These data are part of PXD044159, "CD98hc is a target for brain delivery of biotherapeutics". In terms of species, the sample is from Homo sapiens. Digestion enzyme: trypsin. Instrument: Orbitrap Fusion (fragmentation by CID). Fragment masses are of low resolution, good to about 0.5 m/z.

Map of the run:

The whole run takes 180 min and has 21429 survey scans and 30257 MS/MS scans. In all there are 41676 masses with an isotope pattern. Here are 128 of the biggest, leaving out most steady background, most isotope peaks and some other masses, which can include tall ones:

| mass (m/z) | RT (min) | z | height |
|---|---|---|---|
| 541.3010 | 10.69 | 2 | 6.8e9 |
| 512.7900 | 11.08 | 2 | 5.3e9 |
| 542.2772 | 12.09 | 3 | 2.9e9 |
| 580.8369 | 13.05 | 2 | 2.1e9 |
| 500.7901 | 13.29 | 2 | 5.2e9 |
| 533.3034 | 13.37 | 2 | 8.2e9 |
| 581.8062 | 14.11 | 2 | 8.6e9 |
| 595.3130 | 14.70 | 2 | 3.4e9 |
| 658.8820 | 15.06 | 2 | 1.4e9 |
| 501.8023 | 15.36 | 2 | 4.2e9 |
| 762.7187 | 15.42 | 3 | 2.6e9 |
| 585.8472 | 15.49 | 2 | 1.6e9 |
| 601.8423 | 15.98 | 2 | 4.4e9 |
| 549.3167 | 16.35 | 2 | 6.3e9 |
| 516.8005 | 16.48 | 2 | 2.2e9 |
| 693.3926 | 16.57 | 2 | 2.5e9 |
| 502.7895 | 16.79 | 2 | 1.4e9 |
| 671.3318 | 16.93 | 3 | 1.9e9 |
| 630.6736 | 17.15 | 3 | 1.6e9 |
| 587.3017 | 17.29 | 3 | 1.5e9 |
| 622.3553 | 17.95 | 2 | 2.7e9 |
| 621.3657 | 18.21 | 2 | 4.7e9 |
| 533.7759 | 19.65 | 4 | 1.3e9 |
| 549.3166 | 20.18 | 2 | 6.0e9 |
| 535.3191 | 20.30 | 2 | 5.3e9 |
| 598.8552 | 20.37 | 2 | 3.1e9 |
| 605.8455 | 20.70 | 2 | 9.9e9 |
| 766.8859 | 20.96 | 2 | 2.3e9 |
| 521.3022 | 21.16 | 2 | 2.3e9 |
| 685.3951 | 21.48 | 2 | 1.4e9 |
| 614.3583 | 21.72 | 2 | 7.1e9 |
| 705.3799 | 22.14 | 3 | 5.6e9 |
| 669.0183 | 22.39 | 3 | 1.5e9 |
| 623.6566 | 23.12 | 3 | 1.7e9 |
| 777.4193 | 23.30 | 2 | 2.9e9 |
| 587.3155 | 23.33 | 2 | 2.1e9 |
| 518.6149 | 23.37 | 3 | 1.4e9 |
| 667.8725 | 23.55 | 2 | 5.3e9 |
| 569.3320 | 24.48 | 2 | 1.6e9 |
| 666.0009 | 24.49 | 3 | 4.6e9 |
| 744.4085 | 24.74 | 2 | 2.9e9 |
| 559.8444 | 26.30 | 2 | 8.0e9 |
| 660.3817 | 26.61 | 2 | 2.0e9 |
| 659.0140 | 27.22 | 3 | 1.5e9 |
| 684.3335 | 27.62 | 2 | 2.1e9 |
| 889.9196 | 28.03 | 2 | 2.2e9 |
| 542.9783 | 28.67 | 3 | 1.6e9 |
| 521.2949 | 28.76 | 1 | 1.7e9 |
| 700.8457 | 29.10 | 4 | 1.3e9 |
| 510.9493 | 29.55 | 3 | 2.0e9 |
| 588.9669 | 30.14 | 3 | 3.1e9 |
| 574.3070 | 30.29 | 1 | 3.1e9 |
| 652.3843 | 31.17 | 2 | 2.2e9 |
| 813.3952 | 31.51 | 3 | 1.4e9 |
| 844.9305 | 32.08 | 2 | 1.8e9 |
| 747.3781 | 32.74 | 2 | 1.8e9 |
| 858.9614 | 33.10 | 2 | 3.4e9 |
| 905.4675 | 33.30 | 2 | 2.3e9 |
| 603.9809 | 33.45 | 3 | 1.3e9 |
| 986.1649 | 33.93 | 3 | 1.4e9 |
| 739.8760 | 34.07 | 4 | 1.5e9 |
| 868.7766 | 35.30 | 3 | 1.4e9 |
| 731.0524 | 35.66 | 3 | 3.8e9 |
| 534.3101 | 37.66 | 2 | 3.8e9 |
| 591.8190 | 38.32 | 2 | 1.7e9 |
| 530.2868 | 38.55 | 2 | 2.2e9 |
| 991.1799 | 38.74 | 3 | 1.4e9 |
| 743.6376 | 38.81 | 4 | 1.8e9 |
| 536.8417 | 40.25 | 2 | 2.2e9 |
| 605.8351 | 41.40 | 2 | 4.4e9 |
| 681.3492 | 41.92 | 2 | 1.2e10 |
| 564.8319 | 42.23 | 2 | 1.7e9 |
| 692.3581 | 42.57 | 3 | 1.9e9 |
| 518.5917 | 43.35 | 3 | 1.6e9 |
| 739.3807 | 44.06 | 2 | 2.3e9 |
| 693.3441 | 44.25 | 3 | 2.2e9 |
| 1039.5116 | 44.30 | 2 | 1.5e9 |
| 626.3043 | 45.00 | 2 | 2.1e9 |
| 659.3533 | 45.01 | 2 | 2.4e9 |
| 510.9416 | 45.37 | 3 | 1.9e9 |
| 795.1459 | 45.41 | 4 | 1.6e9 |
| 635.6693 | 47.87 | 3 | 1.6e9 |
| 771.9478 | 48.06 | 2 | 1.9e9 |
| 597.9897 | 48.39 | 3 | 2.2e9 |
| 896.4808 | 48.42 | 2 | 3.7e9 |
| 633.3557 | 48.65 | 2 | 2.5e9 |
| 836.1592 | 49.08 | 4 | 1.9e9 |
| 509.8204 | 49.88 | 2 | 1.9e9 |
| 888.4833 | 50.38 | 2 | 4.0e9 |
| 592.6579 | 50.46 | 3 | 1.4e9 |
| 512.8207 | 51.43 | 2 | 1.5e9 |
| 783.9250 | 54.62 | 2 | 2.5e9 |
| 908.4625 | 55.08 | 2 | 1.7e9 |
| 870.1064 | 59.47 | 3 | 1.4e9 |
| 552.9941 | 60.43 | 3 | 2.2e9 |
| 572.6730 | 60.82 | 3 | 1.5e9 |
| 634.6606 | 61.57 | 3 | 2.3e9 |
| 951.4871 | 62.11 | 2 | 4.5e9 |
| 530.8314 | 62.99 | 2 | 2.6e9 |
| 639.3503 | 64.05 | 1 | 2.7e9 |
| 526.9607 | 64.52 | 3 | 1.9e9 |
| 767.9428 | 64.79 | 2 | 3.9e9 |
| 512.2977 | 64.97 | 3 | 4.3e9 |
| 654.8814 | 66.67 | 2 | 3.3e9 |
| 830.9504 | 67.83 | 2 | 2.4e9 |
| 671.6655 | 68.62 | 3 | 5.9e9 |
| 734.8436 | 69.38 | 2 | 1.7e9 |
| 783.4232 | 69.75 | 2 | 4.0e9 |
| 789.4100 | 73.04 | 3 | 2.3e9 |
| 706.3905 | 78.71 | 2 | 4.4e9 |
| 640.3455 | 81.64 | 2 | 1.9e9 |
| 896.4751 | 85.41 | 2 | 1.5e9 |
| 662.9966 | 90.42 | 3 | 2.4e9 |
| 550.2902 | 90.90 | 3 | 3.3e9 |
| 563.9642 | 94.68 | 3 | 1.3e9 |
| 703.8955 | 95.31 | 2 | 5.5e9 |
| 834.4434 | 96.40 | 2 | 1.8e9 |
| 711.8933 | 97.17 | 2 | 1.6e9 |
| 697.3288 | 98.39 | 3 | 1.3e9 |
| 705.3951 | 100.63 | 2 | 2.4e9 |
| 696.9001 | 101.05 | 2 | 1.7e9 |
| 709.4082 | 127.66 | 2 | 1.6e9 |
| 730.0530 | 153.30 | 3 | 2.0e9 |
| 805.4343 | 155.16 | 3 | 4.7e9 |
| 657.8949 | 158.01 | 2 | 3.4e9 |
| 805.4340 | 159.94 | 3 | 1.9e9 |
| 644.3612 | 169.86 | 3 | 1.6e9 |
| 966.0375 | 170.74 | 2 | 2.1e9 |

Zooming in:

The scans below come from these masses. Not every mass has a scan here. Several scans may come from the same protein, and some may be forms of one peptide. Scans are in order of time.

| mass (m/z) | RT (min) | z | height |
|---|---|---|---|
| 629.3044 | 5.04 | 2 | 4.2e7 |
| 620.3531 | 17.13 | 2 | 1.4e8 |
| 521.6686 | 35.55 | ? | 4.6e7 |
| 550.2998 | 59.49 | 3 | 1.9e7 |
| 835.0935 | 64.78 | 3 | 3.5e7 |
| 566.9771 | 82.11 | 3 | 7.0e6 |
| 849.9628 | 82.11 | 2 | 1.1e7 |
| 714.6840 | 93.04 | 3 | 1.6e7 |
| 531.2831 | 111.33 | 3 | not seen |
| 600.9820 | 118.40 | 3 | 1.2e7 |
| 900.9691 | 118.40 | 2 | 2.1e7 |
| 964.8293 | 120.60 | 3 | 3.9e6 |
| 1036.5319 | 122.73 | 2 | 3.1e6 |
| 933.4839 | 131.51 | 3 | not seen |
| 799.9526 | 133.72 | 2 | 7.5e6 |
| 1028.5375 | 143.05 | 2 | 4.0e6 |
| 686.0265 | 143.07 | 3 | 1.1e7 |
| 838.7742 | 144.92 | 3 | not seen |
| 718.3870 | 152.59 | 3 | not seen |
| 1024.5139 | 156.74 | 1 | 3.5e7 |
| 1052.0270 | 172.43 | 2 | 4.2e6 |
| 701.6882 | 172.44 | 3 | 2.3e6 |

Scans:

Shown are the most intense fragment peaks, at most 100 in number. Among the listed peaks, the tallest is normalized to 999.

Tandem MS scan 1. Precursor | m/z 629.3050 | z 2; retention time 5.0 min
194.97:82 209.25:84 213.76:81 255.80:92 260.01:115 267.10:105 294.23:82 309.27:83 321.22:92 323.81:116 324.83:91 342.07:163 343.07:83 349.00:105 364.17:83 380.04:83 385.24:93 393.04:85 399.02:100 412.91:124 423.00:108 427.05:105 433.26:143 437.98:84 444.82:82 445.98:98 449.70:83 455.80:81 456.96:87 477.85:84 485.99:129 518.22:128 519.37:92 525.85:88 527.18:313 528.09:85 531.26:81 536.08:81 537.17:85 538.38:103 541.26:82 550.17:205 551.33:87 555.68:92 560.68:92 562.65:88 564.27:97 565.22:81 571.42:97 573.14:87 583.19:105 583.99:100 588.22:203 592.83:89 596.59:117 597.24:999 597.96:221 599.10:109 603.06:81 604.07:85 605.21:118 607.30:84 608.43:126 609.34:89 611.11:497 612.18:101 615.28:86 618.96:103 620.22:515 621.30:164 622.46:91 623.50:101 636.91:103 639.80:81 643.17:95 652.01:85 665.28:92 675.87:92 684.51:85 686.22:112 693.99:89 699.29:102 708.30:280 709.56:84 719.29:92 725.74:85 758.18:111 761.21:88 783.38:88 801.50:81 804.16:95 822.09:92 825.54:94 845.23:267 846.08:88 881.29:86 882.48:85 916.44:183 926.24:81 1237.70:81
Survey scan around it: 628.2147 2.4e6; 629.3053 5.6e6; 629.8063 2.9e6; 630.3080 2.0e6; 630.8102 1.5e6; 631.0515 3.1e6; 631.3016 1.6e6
Annotation:
- 342.07: b3
- 433.26: y2
- 527.18: y8++
- 550.17: b5
- 551.33: b5 13C
- 564.27: y3
- 620.22: precursor-H2O++
- 621.30: y4
- 708.30: y5
- 916.44: y7
Suggested sequence: M[+15.9949]GHAHSGMGK[+229.1629], confident

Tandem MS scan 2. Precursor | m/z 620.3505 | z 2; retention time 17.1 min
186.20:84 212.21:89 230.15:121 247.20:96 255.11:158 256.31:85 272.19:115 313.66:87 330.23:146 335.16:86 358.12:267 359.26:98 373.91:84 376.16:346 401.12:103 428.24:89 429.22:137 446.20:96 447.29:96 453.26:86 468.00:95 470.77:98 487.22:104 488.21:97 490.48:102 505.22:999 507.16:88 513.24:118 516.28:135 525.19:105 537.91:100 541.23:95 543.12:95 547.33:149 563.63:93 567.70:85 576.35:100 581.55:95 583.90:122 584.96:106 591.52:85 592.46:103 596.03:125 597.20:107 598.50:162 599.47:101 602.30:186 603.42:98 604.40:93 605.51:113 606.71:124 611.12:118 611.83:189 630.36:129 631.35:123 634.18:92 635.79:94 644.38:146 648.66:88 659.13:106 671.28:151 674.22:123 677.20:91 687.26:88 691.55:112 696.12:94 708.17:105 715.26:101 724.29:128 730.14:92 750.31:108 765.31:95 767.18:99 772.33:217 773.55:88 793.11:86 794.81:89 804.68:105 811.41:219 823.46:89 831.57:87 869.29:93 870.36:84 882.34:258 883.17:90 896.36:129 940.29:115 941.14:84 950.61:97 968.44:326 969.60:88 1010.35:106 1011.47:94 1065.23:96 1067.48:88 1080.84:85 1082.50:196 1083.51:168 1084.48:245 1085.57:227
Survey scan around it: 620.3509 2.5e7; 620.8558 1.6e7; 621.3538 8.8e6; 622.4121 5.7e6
Annotation:
- 255.11: y2-NH3
- 272.19: y2
- 330.23: a1
- 358.12: b1
- 401.12: a2
- 429.22: b2
- 516.28: b3
- 525.19: y5
- 644.38: b4
- 715.26: b5
- 724.29: y7
- 772.33: b6
- 811.41: y8
- 869.29: b7
- 882.34: y9
- 883.17: y9 13C
- 968.44: b8
- 969.60: b8 13C
Suggested sequence: [+229.1629]-QASQAGPVPR, confident

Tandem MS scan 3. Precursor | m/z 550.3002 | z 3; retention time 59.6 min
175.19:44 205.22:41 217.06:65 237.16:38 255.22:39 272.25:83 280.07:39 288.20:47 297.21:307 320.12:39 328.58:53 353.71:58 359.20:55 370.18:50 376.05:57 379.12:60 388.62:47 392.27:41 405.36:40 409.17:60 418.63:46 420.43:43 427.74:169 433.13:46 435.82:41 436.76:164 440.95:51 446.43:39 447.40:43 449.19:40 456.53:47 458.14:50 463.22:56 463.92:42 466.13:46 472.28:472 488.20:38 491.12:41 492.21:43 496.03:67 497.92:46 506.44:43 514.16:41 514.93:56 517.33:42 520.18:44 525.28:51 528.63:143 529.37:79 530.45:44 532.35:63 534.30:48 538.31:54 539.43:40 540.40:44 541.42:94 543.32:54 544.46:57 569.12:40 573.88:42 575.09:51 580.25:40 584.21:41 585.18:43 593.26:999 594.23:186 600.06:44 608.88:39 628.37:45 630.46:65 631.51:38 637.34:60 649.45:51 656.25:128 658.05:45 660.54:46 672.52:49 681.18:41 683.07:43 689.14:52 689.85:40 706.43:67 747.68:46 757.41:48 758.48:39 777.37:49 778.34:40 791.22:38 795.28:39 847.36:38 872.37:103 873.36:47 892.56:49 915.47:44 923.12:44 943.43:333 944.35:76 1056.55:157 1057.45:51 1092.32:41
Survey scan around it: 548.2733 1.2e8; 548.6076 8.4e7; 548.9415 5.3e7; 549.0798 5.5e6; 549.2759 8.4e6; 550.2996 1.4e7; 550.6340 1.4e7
Annotation:
- 272.25: y2 or b3++
- 297.21: y5++
- 359.20: b1
- 409.17: y3
- 427.74: b6-H2O++
- 436.76: b6++
- 472.28: b7++
- 525.28: b3-H2O
- 528.63: b8++
- 543.32: b3
- 593.26: y5
- 594.23: y5 13C
- 656.25: b4
- 706.43: y6
- 757.41: b5
- 777.37: y7
- 872.37: b6
- 873.36: b6 13C
- 943.43: b7
- 944.35: b7 13C
- 1056.55: b8
- 1057.45: b8 13C
Suggested sequence: [+229.1629]-EPSLTDAIPSHPR, confident

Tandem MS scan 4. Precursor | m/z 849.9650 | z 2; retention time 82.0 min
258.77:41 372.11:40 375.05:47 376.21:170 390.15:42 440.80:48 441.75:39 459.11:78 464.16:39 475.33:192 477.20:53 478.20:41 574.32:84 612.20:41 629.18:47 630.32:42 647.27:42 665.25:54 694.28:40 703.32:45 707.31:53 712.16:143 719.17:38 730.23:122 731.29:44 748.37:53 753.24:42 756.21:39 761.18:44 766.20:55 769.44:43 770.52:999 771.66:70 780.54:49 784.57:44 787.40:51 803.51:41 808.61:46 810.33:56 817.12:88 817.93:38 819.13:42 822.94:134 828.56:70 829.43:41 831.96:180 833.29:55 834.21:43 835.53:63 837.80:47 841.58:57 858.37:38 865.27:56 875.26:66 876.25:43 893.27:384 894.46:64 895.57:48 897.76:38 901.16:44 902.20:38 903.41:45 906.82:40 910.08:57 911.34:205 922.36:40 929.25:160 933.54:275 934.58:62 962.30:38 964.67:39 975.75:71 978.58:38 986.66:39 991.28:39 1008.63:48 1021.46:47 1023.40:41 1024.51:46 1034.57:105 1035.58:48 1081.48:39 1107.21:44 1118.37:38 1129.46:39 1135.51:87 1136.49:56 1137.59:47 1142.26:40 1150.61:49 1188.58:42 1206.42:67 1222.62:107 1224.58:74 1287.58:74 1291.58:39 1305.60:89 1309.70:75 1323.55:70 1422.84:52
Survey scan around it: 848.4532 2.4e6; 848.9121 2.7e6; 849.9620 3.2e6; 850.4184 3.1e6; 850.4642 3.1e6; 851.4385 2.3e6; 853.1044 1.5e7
Annotation:
- 372.11: b3-H2O
- 376.21: y1
- 390.15: b3
- 459.11: b4-H2O
- 475.33: y2
- 477.20: b4
- 574.32: y3
- 647.27: b6-H2O
- 665.25: b6
- 712.16: y11++
- 766.20: b7
- 770.52: y5
- 771.66: y5 13C
- 911.34: b8-H2O
- 929.25: b8
- 933.54: y6
- 934.58: y6 13C
- 1034.57: y7
- 1035.58: y7 13C
- 1135.51: y8
- 1136.49: y8 13C
- 1206.42: b11-H2O
- 1222.62: y9
- 1224.58: b11
- 1305.60: b12-H2O
- 1309.70: y10
- 1323.55: b12
- 1422.84: y11
Suggested sequence: EM[+15.9949]LSSTTYPVVVK[+229.1629], confident

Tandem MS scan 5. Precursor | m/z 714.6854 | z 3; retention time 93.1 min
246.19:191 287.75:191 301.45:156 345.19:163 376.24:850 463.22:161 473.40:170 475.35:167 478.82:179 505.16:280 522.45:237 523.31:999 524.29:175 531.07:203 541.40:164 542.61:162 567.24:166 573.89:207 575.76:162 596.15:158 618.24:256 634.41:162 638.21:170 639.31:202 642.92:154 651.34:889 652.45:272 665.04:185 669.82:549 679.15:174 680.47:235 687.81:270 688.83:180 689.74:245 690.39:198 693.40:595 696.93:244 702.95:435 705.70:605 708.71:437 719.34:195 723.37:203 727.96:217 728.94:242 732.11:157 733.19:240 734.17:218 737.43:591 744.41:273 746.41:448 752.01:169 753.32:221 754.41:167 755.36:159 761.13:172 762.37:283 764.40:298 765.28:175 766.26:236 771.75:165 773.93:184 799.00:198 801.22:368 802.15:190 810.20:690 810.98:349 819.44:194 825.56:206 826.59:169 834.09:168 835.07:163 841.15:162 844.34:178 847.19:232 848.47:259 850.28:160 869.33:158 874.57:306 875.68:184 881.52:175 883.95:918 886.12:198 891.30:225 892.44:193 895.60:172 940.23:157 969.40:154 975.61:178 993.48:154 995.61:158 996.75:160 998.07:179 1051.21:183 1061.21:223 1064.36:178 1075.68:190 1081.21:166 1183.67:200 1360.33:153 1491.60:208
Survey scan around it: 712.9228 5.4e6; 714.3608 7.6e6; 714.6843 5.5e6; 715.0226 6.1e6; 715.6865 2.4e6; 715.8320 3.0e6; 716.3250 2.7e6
Annotation:
- 376.24: y1
- 523.31: y2
- 524.29: y2 13C
- 541.40: y7++
- 618.24: b5
- 639.31: b12++
- 651.34: y3
- 652.45: y3 13C
- 689.74: b13++
- 708.71: precursor-H2O+++
- 719.34: y11++
- 737.43: b14-H2O++
- 746.41: b14++ or y4-H2O
- 764.40: y4
- 765.28: y4 13C
- 801.22: b15-H2O++
- 810.20: b15++
- 848.47: y5-NH3
- 883.95: b16++
- 891.30: b8
- 1491.60: b14
Suggested sequence: YHMDASGEAVSETLQFK[+229.1629], confident

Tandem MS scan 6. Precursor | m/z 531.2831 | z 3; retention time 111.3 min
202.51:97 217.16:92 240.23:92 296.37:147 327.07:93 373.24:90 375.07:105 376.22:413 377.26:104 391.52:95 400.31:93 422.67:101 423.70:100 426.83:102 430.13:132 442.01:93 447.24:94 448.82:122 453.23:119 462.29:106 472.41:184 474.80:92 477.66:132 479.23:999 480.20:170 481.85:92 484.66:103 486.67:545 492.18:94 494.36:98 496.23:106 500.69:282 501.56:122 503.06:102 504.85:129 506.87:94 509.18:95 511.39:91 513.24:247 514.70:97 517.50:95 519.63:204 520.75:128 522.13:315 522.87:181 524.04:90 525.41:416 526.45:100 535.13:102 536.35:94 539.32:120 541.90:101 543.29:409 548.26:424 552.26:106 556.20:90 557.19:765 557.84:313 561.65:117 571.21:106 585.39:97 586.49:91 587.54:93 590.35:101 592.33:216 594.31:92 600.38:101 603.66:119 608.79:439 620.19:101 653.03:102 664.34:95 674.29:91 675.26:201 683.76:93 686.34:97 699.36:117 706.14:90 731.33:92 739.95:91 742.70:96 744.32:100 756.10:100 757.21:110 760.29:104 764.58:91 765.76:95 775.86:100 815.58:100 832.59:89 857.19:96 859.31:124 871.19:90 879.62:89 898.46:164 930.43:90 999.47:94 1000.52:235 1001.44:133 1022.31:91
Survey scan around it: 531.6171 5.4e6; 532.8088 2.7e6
Annotation:
- 376.22: y1
- 377.26: y1 13C
- 525.41: precursor-H2O+++
- 592.33: y3
- 608.79: b8++
- 1000.52: b6
- 1001.44: b6 13C
Suggested sequence: [+229.1629]-YFLEMSDTK[+229.1629], doubtful

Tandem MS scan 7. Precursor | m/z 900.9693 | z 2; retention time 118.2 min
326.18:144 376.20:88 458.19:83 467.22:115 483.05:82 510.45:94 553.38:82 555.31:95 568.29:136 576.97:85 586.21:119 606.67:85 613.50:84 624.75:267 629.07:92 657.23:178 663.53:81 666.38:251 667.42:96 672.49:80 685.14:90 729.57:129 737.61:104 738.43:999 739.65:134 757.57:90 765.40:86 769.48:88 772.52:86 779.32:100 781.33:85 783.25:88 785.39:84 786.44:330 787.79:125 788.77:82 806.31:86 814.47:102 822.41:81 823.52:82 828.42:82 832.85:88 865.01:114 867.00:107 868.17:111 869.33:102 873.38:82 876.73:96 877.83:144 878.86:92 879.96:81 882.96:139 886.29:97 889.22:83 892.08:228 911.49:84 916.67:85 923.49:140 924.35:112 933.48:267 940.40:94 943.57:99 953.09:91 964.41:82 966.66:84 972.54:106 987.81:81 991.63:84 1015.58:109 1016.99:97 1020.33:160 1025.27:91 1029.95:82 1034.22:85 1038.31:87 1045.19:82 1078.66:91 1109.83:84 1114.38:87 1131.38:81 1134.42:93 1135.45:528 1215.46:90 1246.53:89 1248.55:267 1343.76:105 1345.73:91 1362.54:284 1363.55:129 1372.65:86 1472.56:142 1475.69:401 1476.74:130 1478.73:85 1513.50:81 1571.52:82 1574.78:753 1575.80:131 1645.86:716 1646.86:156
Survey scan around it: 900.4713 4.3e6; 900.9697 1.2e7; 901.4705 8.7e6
Annotation:
- 326.18: y3
- 458.19: b2
- 553.38: y5
- 568.29: b3-H2O
- 586.21: b3
- 657.23: b4
- 666.38: y6
- 667.42: y6 13C
- 672.49: y12++
- 781.33: y7
- 786.44: b5
- 892.08: precursor-H2O++
- 933.48: b6
- 1015.58: y9
- 1020.33: b7
- 1135.45: b8
- 1215.46: y11
- 1248.55: b9
- 1343.76: y12
- 1362.54: b10
- 1363.55: b10 13C
- 1472.56: y13
- 1475.69: b11
- 1476.74: b11 13C
- 1574.78: b12
- 1575.80: b12 13C
- 1645.86: b13
- 1646.86: b13 13C
Suggested sequence: [+229.1629]-VEQAEFSDLNLVAH, confident

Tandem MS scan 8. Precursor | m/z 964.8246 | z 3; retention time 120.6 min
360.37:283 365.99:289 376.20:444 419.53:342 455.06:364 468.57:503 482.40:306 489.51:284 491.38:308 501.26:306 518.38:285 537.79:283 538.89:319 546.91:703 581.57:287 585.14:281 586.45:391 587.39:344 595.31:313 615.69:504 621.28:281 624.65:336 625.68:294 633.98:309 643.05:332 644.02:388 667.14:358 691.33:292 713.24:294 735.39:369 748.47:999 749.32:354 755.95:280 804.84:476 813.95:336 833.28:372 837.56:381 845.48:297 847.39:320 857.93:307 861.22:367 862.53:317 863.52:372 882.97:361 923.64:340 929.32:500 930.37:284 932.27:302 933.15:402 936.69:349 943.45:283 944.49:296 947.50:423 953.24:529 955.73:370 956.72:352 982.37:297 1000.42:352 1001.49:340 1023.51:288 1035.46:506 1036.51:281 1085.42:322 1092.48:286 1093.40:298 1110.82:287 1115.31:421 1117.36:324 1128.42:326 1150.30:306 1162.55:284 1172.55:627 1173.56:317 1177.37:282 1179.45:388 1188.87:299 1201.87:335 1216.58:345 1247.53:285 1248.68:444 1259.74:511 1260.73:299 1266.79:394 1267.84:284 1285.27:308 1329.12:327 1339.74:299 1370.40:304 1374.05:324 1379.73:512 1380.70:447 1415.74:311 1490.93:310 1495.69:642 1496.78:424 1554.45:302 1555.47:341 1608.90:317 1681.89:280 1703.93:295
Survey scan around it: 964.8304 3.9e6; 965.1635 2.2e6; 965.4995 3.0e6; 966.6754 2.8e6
Annotation:
- 376.20: y1
- 491.38: y2
- 518.38: b7++
- 546.91: b8++
- 595.31: b3
- 633.98: b10++
- 735.39: y4
- 748.47: y11++
- 813.95: y12++
- 837.56: b5
- 845.48: y5-H2O
- 861.22: b14++
- 863.52: y5
- 929.32: y15++
- 982.37: y6-H2O
- 1000.42: y6
- 1035.46: b7
- 1036.51: b7 13C
- 1092.48: b8
- 1093.40: y18++
- 1115.31: y7
- 1172.55: y8
- 1173.56: y8 13C
- 1179.45: b9
- 1201.87: b20++
- 1495.69: y11
- 1496.78: y11 13C
Suggested sequence: [+229.1629]-DHIIEVVGSSMPLIGDHQDEDK[+229.1629], fairly confident

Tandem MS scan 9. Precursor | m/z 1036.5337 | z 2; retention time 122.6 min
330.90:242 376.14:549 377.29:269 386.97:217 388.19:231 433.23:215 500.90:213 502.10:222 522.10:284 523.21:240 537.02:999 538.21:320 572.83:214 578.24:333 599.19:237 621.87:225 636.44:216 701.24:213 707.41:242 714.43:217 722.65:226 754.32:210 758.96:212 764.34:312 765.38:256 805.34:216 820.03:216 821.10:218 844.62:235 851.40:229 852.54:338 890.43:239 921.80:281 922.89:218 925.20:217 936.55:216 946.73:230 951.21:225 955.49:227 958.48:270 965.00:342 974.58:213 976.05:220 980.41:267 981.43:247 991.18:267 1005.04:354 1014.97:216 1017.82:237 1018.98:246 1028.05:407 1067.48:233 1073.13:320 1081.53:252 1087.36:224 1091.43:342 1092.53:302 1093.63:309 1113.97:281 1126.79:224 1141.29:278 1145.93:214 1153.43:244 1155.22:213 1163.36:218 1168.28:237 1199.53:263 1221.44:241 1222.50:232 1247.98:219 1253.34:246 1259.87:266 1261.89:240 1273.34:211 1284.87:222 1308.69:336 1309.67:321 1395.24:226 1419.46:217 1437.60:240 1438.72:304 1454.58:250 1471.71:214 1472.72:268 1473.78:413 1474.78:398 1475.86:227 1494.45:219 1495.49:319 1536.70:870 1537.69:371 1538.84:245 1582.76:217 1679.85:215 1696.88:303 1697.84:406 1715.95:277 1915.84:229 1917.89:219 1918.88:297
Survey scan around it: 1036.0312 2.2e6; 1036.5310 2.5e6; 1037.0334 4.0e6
Annotation:
- 376.14: y1
- 522.10: b2
- 578.24: y3
- 707.41: y4
- 764.34: b4
- 851.40: b5
- 980.41: y6
- 1221.44: y8
- 1222.50: y8 13C
- 1308.69: y9
- 1309.67: y9 13C
- 1437.60: y10
- 1696.88: b12
Suggested sequence: [+229.1629]-EYLESLQC[+57.0215]LESDK[+229.1629], confident

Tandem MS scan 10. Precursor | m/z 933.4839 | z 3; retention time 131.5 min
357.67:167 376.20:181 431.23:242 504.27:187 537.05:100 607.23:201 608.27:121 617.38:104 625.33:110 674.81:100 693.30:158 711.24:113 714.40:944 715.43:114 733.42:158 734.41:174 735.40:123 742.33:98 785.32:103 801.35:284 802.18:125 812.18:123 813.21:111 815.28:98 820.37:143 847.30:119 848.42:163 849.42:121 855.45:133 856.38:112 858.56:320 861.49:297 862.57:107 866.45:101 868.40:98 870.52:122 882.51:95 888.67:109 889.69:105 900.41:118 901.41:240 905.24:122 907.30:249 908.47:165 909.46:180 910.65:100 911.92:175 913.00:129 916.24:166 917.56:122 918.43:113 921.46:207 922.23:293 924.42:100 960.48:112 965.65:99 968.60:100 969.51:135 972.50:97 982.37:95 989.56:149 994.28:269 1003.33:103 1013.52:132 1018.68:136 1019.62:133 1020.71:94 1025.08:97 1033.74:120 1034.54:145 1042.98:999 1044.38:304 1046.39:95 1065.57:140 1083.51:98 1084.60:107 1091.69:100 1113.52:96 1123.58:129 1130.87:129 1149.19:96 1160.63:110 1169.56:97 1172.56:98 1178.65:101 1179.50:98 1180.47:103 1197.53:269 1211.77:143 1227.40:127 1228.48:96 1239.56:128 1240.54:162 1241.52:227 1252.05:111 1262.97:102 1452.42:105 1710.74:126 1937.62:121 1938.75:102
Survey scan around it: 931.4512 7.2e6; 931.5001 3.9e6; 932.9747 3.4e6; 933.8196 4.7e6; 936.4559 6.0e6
Annotation:
- 357.67: y4++
- 376.20: y1
- 431.23: y5++
- 504.27: y2
- 617.38: y3
- 693.30: b7-H2O
- 711.24: b7
- 714.40: y4
- 715.43: y4 13C
- 801.35: y12++
- 858.56: y13++
- 861.49: y5
- 862.57: y5 13C
- 909.46: y14++
- 960.48: b19-H2O++
- 969.51: b19++
- 972.50: y6-NH3
- 982.37: b10
- 989.56: y6
- 994.28: y16++
- 1042.98: b20++
- 1044.38: y17++
- 1083.51: b11
- 1084.60: y7-H2O
- 1091.69: b21++
- 1197.53: b12
Suggested sequence: NTPSPDVTLGTNPGTEDIQFPIQK[+229.1629], confident

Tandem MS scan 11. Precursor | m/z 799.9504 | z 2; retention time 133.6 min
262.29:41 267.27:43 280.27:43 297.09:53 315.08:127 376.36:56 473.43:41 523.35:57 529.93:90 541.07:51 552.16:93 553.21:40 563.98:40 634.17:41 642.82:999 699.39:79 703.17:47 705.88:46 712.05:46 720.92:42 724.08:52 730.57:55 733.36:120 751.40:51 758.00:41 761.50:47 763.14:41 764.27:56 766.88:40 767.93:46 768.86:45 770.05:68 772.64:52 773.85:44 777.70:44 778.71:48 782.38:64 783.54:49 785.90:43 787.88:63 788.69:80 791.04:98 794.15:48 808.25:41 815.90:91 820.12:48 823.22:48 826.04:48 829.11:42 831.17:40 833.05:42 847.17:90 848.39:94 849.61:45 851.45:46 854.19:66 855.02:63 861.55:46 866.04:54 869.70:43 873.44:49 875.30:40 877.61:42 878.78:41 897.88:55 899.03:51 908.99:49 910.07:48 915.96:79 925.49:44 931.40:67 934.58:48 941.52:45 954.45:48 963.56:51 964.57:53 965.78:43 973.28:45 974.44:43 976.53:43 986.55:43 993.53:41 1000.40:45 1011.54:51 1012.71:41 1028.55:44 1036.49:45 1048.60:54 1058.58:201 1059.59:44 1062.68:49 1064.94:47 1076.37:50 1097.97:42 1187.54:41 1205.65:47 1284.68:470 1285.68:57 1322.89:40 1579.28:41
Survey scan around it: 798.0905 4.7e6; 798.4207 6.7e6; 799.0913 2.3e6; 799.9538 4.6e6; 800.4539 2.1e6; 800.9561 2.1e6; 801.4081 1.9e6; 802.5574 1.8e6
Annotation:
- 297.09: b3-H2O
- 315.08: b3
- 376.36: y1
- 529.93: y7++
- 541.07: b5
- 642.82: y9++
- 733.36: y4 or b7-H2O
- 751.40: b7
- 791.04: precursor-H2O++
- 848.39: y5 or b8-H2O
- 963.56: b9
- 1058.58: y7
- 1076.37: b10
- 1187.54: y8
- 1205.65: b11-H2O
- 1284.68: y9
- 1285.68: y9 13C
Suggested sequence: NSIPEPIDPLFK[+229.1629], confident

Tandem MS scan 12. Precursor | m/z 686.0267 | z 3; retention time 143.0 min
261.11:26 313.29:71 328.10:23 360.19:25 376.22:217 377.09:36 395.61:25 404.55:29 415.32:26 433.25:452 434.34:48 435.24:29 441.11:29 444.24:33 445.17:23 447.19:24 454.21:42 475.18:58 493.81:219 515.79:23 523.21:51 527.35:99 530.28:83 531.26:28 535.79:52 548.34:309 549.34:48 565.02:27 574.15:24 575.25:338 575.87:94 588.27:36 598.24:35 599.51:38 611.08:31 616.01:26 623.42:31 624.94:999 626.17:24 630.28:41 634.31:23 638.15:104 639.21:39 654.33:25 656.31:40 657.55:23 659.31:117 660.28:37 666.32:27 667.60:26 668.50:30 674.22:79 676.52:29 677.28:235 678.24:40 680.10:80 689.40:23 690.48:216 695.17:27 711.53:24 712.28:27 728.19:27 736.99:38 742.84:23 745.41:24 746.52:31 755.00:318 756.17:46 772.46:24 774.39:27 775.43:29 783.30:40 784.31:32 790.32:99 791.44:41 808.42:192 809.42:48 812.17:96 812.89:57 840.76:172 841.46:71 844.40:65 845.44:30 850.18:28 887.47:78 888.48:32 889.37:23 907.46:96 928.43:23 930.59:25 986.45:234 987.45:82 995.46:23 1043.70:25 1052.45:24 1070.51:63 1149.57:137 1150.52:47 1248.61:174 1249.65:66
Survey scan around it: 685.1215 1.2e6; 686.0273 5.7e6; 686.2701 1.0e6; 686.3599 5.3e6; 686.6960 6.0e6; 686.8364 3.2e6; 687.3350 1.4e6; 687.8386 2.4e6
Annotation:
- 376.22: y1
- 377.09: y1 13C
- 433.25: y2
- 434.34: y2 13C
- 493.81: b8++
- 530.28: y3-H2O
- 535.79: y7++
- 548.34: y3
- 549.34: y3 13C
- 575.25: b9++
- 624.94: b10++
- 630.28: b4
- 659.31: y4-H2O or a5
- 677.28: y4
- 678.24: y4 13C
- 690.48: b11++
- 755.00: b12++
- 774.39: b6
- 790.32: y5-H2O
- 791.44: y5-H2O 13C
- 808.42: y5
- 809.42: y5 13C
- 812.17: b13++ or y13-H2O++
- 887.47: b7
- 888.48: b7 13C
- 907.46: y6
- 986.45: b8
- 987.45: b8 13C
- 1070.51: y7
- 1149.57: b9
- 1150.52: b9 13C
- 1248.61: b10
- 1249.65: b10 13C
Suggested sequence: [+229.1629]-EGDVGSLVYVMEDGK[+229.1629], confident

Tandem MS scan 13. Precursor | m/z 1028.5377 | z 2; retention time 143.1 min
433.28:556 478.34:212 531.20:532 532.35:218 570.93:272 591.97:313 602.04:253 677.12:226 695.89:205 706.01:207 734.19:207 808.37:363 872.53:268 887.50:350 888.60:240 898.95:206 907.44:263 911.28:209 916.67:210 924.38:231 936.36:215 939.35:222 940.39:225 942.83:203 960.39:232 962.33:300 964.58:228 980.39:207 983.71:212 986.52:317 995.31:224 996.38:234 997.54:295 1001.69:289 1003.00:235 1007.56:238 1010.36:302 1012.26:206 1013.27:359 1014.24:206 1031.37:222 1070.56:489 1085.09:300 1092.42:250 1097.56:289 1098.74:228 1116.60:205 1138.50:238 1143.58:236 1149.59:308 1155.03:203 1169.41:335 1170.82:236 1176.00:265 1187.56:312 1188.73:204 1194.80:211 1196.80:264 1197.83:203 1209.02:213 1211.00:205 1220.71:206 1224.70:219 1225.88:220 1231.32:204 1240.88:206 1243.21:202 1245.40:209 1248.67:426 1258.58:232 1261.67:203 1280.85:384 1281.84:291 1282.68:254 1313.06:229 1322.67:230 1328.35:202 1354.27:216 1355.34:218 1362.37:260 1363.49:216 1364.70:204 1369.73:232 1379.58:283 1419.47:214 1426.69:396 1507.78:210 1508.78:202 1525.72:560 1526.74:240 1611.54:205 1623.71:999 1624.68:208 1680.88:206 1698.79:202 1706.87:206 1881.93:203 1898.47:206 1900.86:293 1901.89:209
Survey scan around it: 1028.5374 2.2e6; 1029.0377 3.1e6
Same neutral mass as scan 12, in a different charge state and at about the same time. Recurring here: scan 12's b7, b8, b9, b10, y2, y5, y6 and y7.
Annotation:
- 433.28: y2
- 531.20: b3
- 532.35: b3 13C
- 808.37: y5
- 887.50: b7
- 888.60: b7 13C
- 907.44: y6
- 986.52: b8
- 1070.56: y7
- 1149.59: b9
- 1169.41: y8
- 1248.67: b10
- 1282.68: y9
- 1369.73: y10
- 1379.58: b11
- 1426.69: y11
- 1507.78: y12-H2O
- 1525.72: y12
- 1526.74: y12 13C
- 1623.71: b13
- 1624.68: b13 13C
- 1680.88: b14 or y14-NH3
Suggested sequence: [+229.1629]-EGDVGSLVYVMEDGK[+229.1629], confident

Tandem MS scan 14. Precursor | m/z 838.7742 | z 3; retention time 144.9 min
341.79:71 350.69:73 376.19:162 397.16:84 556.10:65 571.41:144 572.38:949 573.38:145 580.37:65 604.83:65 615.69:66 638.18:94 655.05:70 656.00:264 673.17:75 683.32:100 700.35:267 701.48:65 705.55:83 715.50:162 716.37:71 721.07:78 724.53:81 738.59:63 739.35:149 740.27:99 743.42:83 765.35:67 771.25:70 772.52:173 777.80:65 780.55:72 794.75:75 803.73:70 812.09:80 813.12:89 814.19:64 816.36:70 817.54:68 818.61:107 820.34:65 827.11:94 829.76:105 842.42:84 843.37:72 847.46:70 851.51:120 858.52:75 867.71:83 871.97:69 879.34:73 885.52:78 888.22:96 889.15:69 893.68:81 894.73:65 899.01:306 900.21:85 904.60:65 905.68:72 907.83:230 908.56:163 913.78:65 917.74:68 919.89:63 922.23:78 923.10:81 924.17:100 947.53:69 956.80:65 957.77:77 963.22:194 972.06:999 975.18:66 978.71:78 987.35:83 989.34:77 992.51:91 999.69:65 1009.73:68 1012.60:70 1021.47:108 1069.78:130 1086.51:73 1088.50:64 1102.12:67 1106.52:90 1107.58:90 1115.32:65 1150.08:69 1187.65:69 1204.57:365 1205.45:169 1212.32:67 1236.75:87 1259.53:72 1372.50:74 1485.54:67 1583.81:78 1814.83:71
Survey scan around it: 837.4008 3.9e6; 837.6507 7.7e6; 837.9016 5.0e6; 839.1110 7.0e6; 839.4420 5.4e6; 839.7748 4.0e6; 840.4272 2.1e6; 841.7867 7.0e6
Annotation:
- 350.69: y4++
- 376.19: y1
- 572.38: y3
- 573.38: y3 13C
- 656.00: y10++
- 683.32: y4-NH3
- 700.35: y4
- 701.48: y4 13C
- 705.55: y11++
- 743.42: b13++
- 842.42: b15-H2O++
- 851.51: b15++
- 888.22: b7-NH3
- 889.15: b7-NH3 13C
- 899.01: b16-H2O++
- 907.83: b16++
- 972.06: b17++
- 1204.57: b10
- 1205.45: b10 13C
- 1372.50: b12
- 1485.54: b13
- 1814.83: b16
Suggested sequence: DNDFIYHEAVPALDTLQPVK[+229.1629], confident

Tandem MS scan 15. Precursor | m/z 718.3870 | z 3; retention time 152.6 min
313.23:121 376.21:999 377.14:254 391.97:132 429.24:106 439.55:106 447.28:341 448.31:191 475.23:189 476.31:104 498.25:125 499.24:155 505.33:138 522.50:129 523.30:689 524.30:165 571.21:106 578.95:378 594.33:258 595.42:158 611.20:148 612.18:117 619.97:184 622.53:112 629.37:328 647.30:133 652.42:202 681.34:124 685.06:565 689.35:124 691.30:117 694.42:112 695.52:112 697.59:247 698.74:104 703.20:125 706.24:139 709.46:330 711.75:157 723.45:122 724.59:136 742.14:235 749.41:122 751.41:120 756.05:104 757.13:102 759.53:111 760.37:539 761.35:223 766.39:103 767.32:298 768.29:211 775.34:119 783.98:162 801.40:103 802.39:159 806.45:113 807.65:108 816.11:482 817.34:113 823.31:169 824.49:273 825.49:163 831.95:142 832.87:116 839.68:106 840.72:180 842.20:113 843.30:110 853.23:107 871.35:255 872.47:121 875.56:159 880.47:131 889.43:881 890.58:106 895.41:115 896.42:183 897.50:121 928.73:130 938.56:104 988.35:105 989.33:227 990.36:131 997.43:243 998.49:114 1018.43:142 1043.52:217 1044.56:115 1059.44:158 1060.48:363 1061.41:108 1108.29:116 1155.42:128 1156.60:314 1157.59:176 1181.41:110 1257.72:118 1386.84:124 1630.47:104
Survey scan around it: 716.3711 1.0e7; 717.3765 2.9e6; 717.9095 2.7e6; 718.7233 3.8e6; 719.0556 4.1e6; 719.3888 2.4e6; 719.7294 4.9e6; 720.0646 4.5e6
Annotation:
- 376.21: y1
- 499.24: y6++
- 505.33: a3 or y2-H2O
- 522.50: b8++
- 523.30: y2
- 524.30: y2 13C
- 578.95: b9++
- 629.37: b10++
- 647.30: b4
- 652.42: y3
- 685.06: b11-H2O++
- 697.59: y10++
- 751.41: b12++
- 760.37: b5
- 761.35: b5 13C
- 767.32: y4
- 816.11: b13++
- 889.43: b14++ or y14++
- 896.42: y5
- 897.50: y5 13C
- 997.43: y6
- 998.49: y6 13C
- 1043.52: b8
- 1044.56: b8 13C
- 1156.60: b9
- 1157.59: b9 13C
- 1257.72: b10
Suggested sequence: [+229.1629]-FVGNLPADITEDEFK[+229.1629], confident

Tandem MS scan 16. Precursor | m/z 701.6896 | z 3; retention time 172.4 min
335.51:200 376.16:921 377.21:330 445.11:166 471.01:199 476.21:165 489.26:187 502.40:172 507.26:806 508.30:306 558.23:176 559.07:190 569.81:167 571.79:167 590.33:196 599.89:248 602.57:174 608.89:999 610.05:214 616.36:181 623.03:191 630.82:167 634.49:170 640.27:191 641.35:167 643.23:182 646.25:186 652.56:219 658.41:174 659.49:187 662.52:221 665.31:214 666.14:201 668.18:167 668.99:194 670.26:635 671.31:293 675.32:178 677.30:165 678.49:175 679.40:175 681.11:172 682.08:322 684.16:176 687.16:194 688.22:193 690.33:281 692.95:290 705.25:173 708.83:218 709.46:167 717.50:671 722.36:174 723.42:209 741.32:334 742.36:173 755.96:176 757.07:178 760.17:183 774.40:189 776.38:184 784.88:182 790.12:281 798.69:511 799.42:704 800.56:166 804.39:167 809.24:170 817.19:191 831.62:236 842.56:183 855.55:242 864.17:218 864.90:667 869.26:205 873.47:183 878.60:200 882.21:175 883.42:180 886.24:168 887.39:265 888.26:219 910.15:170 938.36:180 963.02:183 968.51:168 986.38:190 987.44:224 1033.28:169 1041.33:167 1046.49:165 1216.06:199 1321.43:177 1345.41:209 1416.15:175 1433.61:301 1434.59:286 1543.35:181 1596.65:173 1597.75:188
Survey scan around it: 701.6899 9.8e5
Annotation:
- 376.16: y1
- 377.21: y1 13C
- 489.26: y2-H2O
- 507.26: y2
- 508.30: y2 13C
- 558.23: b5
- 608.89: y8++
- 665.31: y9++
- 670.26: y3
- 671.31: y3 13C
- 682.08: b12++
- 687.16: b6
- 708.83: y10++
- 717.50: b13++
- 741.32: y4
- 742.36: y4 13C
- 798.69: b14++
- 873.47: y13++
- 887.39: b8
- 1433.61: b13
- 1434.59: b13 13C
- 1596.65: b14
- 1597.75: b14 13C
Suggested sequence: LEDLSESIVNDFAYMK[+229.1629], confident

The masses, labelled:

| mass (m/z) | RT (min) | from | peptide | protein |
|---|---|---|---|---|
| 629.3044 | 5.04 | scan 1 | M[+15.9949]GHAHSGMGK[+229.1629] | SYN1 |
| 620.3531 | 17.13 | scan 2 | [+229.1629]-QASQAGPVPR | SYN1 |
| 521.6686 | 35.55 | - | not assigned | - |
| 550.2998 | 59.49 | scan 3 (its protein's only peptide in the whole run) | [+229.1629]-EPSLTDAIPSHPR | INPP4B (rests on one peptide) |
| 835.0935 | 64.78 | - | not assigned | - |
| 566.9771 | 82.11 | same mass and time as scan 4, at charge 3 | EM[+15.9949]LSSTTYPVVVK[+229.1629] | SYN1 |
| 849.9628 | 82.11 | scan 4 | EM[+15.9949]LSSTTYPVVVK[+229.1629] | SYN1 |
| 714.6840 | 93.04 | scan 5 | YHMDASGEAVSETLQFK[+229.1629] | SUGP2 |
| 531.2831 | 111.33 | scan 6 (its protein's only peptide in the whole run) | [+229.1629]-YFLEMSDTK[+229.1629] (only a guess) | PRKCQ, if the peptide is right (rests on one peptide) |
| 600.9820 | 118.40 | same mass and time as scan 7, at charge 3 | [+229.1629]-VEQAEFSDLNLVAH | SYN1 |
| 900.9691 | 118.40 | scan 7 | [+229.1629]-VEQAEFSDLNLVAH | SYN1 |
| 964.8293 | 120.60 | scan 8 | [+229.1629]-DHIIEVVGSSMPLIGDHQDEDK[+229.1629] | SYN1 |
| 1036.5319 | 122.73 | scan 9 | [+229.1629]-EYLESLQC[+57.0215]LESDK[+229.1629] | RANBP2 (or a close relative) |
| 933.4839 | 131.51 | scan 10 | NTPSPDVTLGTNPGTEDIQFPIQK[+229.1629] | SUGP2 |
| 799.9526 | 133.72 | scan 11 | NSIPEPIDPLFK[+229.1629] | RANBP2 (or a close relative) |
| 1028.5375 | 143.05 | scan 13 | [+229.1629]-EGDVGSLVYVMEDGK[+229.1629] | PRKG1 |
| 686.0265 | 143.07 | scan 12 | [+229.1629]-EGDVGSLVYVMEDGK[+229.1629] | PRKG1 |
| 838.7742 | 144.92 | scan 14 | DNDFIYHEAVPALDTLQPVK[+229.1629] | PTPN23 |
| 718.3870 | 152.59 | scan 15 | [+229.1629]-FVGNLPADITEDEFK[+229.1629] | SFPQ |
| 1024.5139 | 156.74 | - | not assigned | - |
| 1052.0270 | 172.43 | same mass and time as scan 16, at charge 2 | LEDLSESIVNDFAYMK[+229.1629] | TMED10 |
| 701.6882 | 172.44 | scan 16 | LEDLSESIVNDFAYMK[+229.1629] | TMED10 |

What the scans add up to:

- Scans 1, 2, 4, 7 and 8: 5 peptides of Synapsin-1 (SYN1, P17600). These scans cover residues 143-156, 257-279, 382-403 and 603-612 of its 705 residues.
- Scans 5 and 10: 2 peptides of SURP and G-patch domain-containing protein 2 (SUGP2, Q8IX01). These scans cover residues 22-38 and 274-297 of its 1082 residues.
- Scans 9 and 11: 2 peptides of E3 SUMO-protein ligase RanBP2 (RANBP2, P49792). These scans cover residues 213-225 and 620-631 of its 3224 residues. Each could also come from a close relative.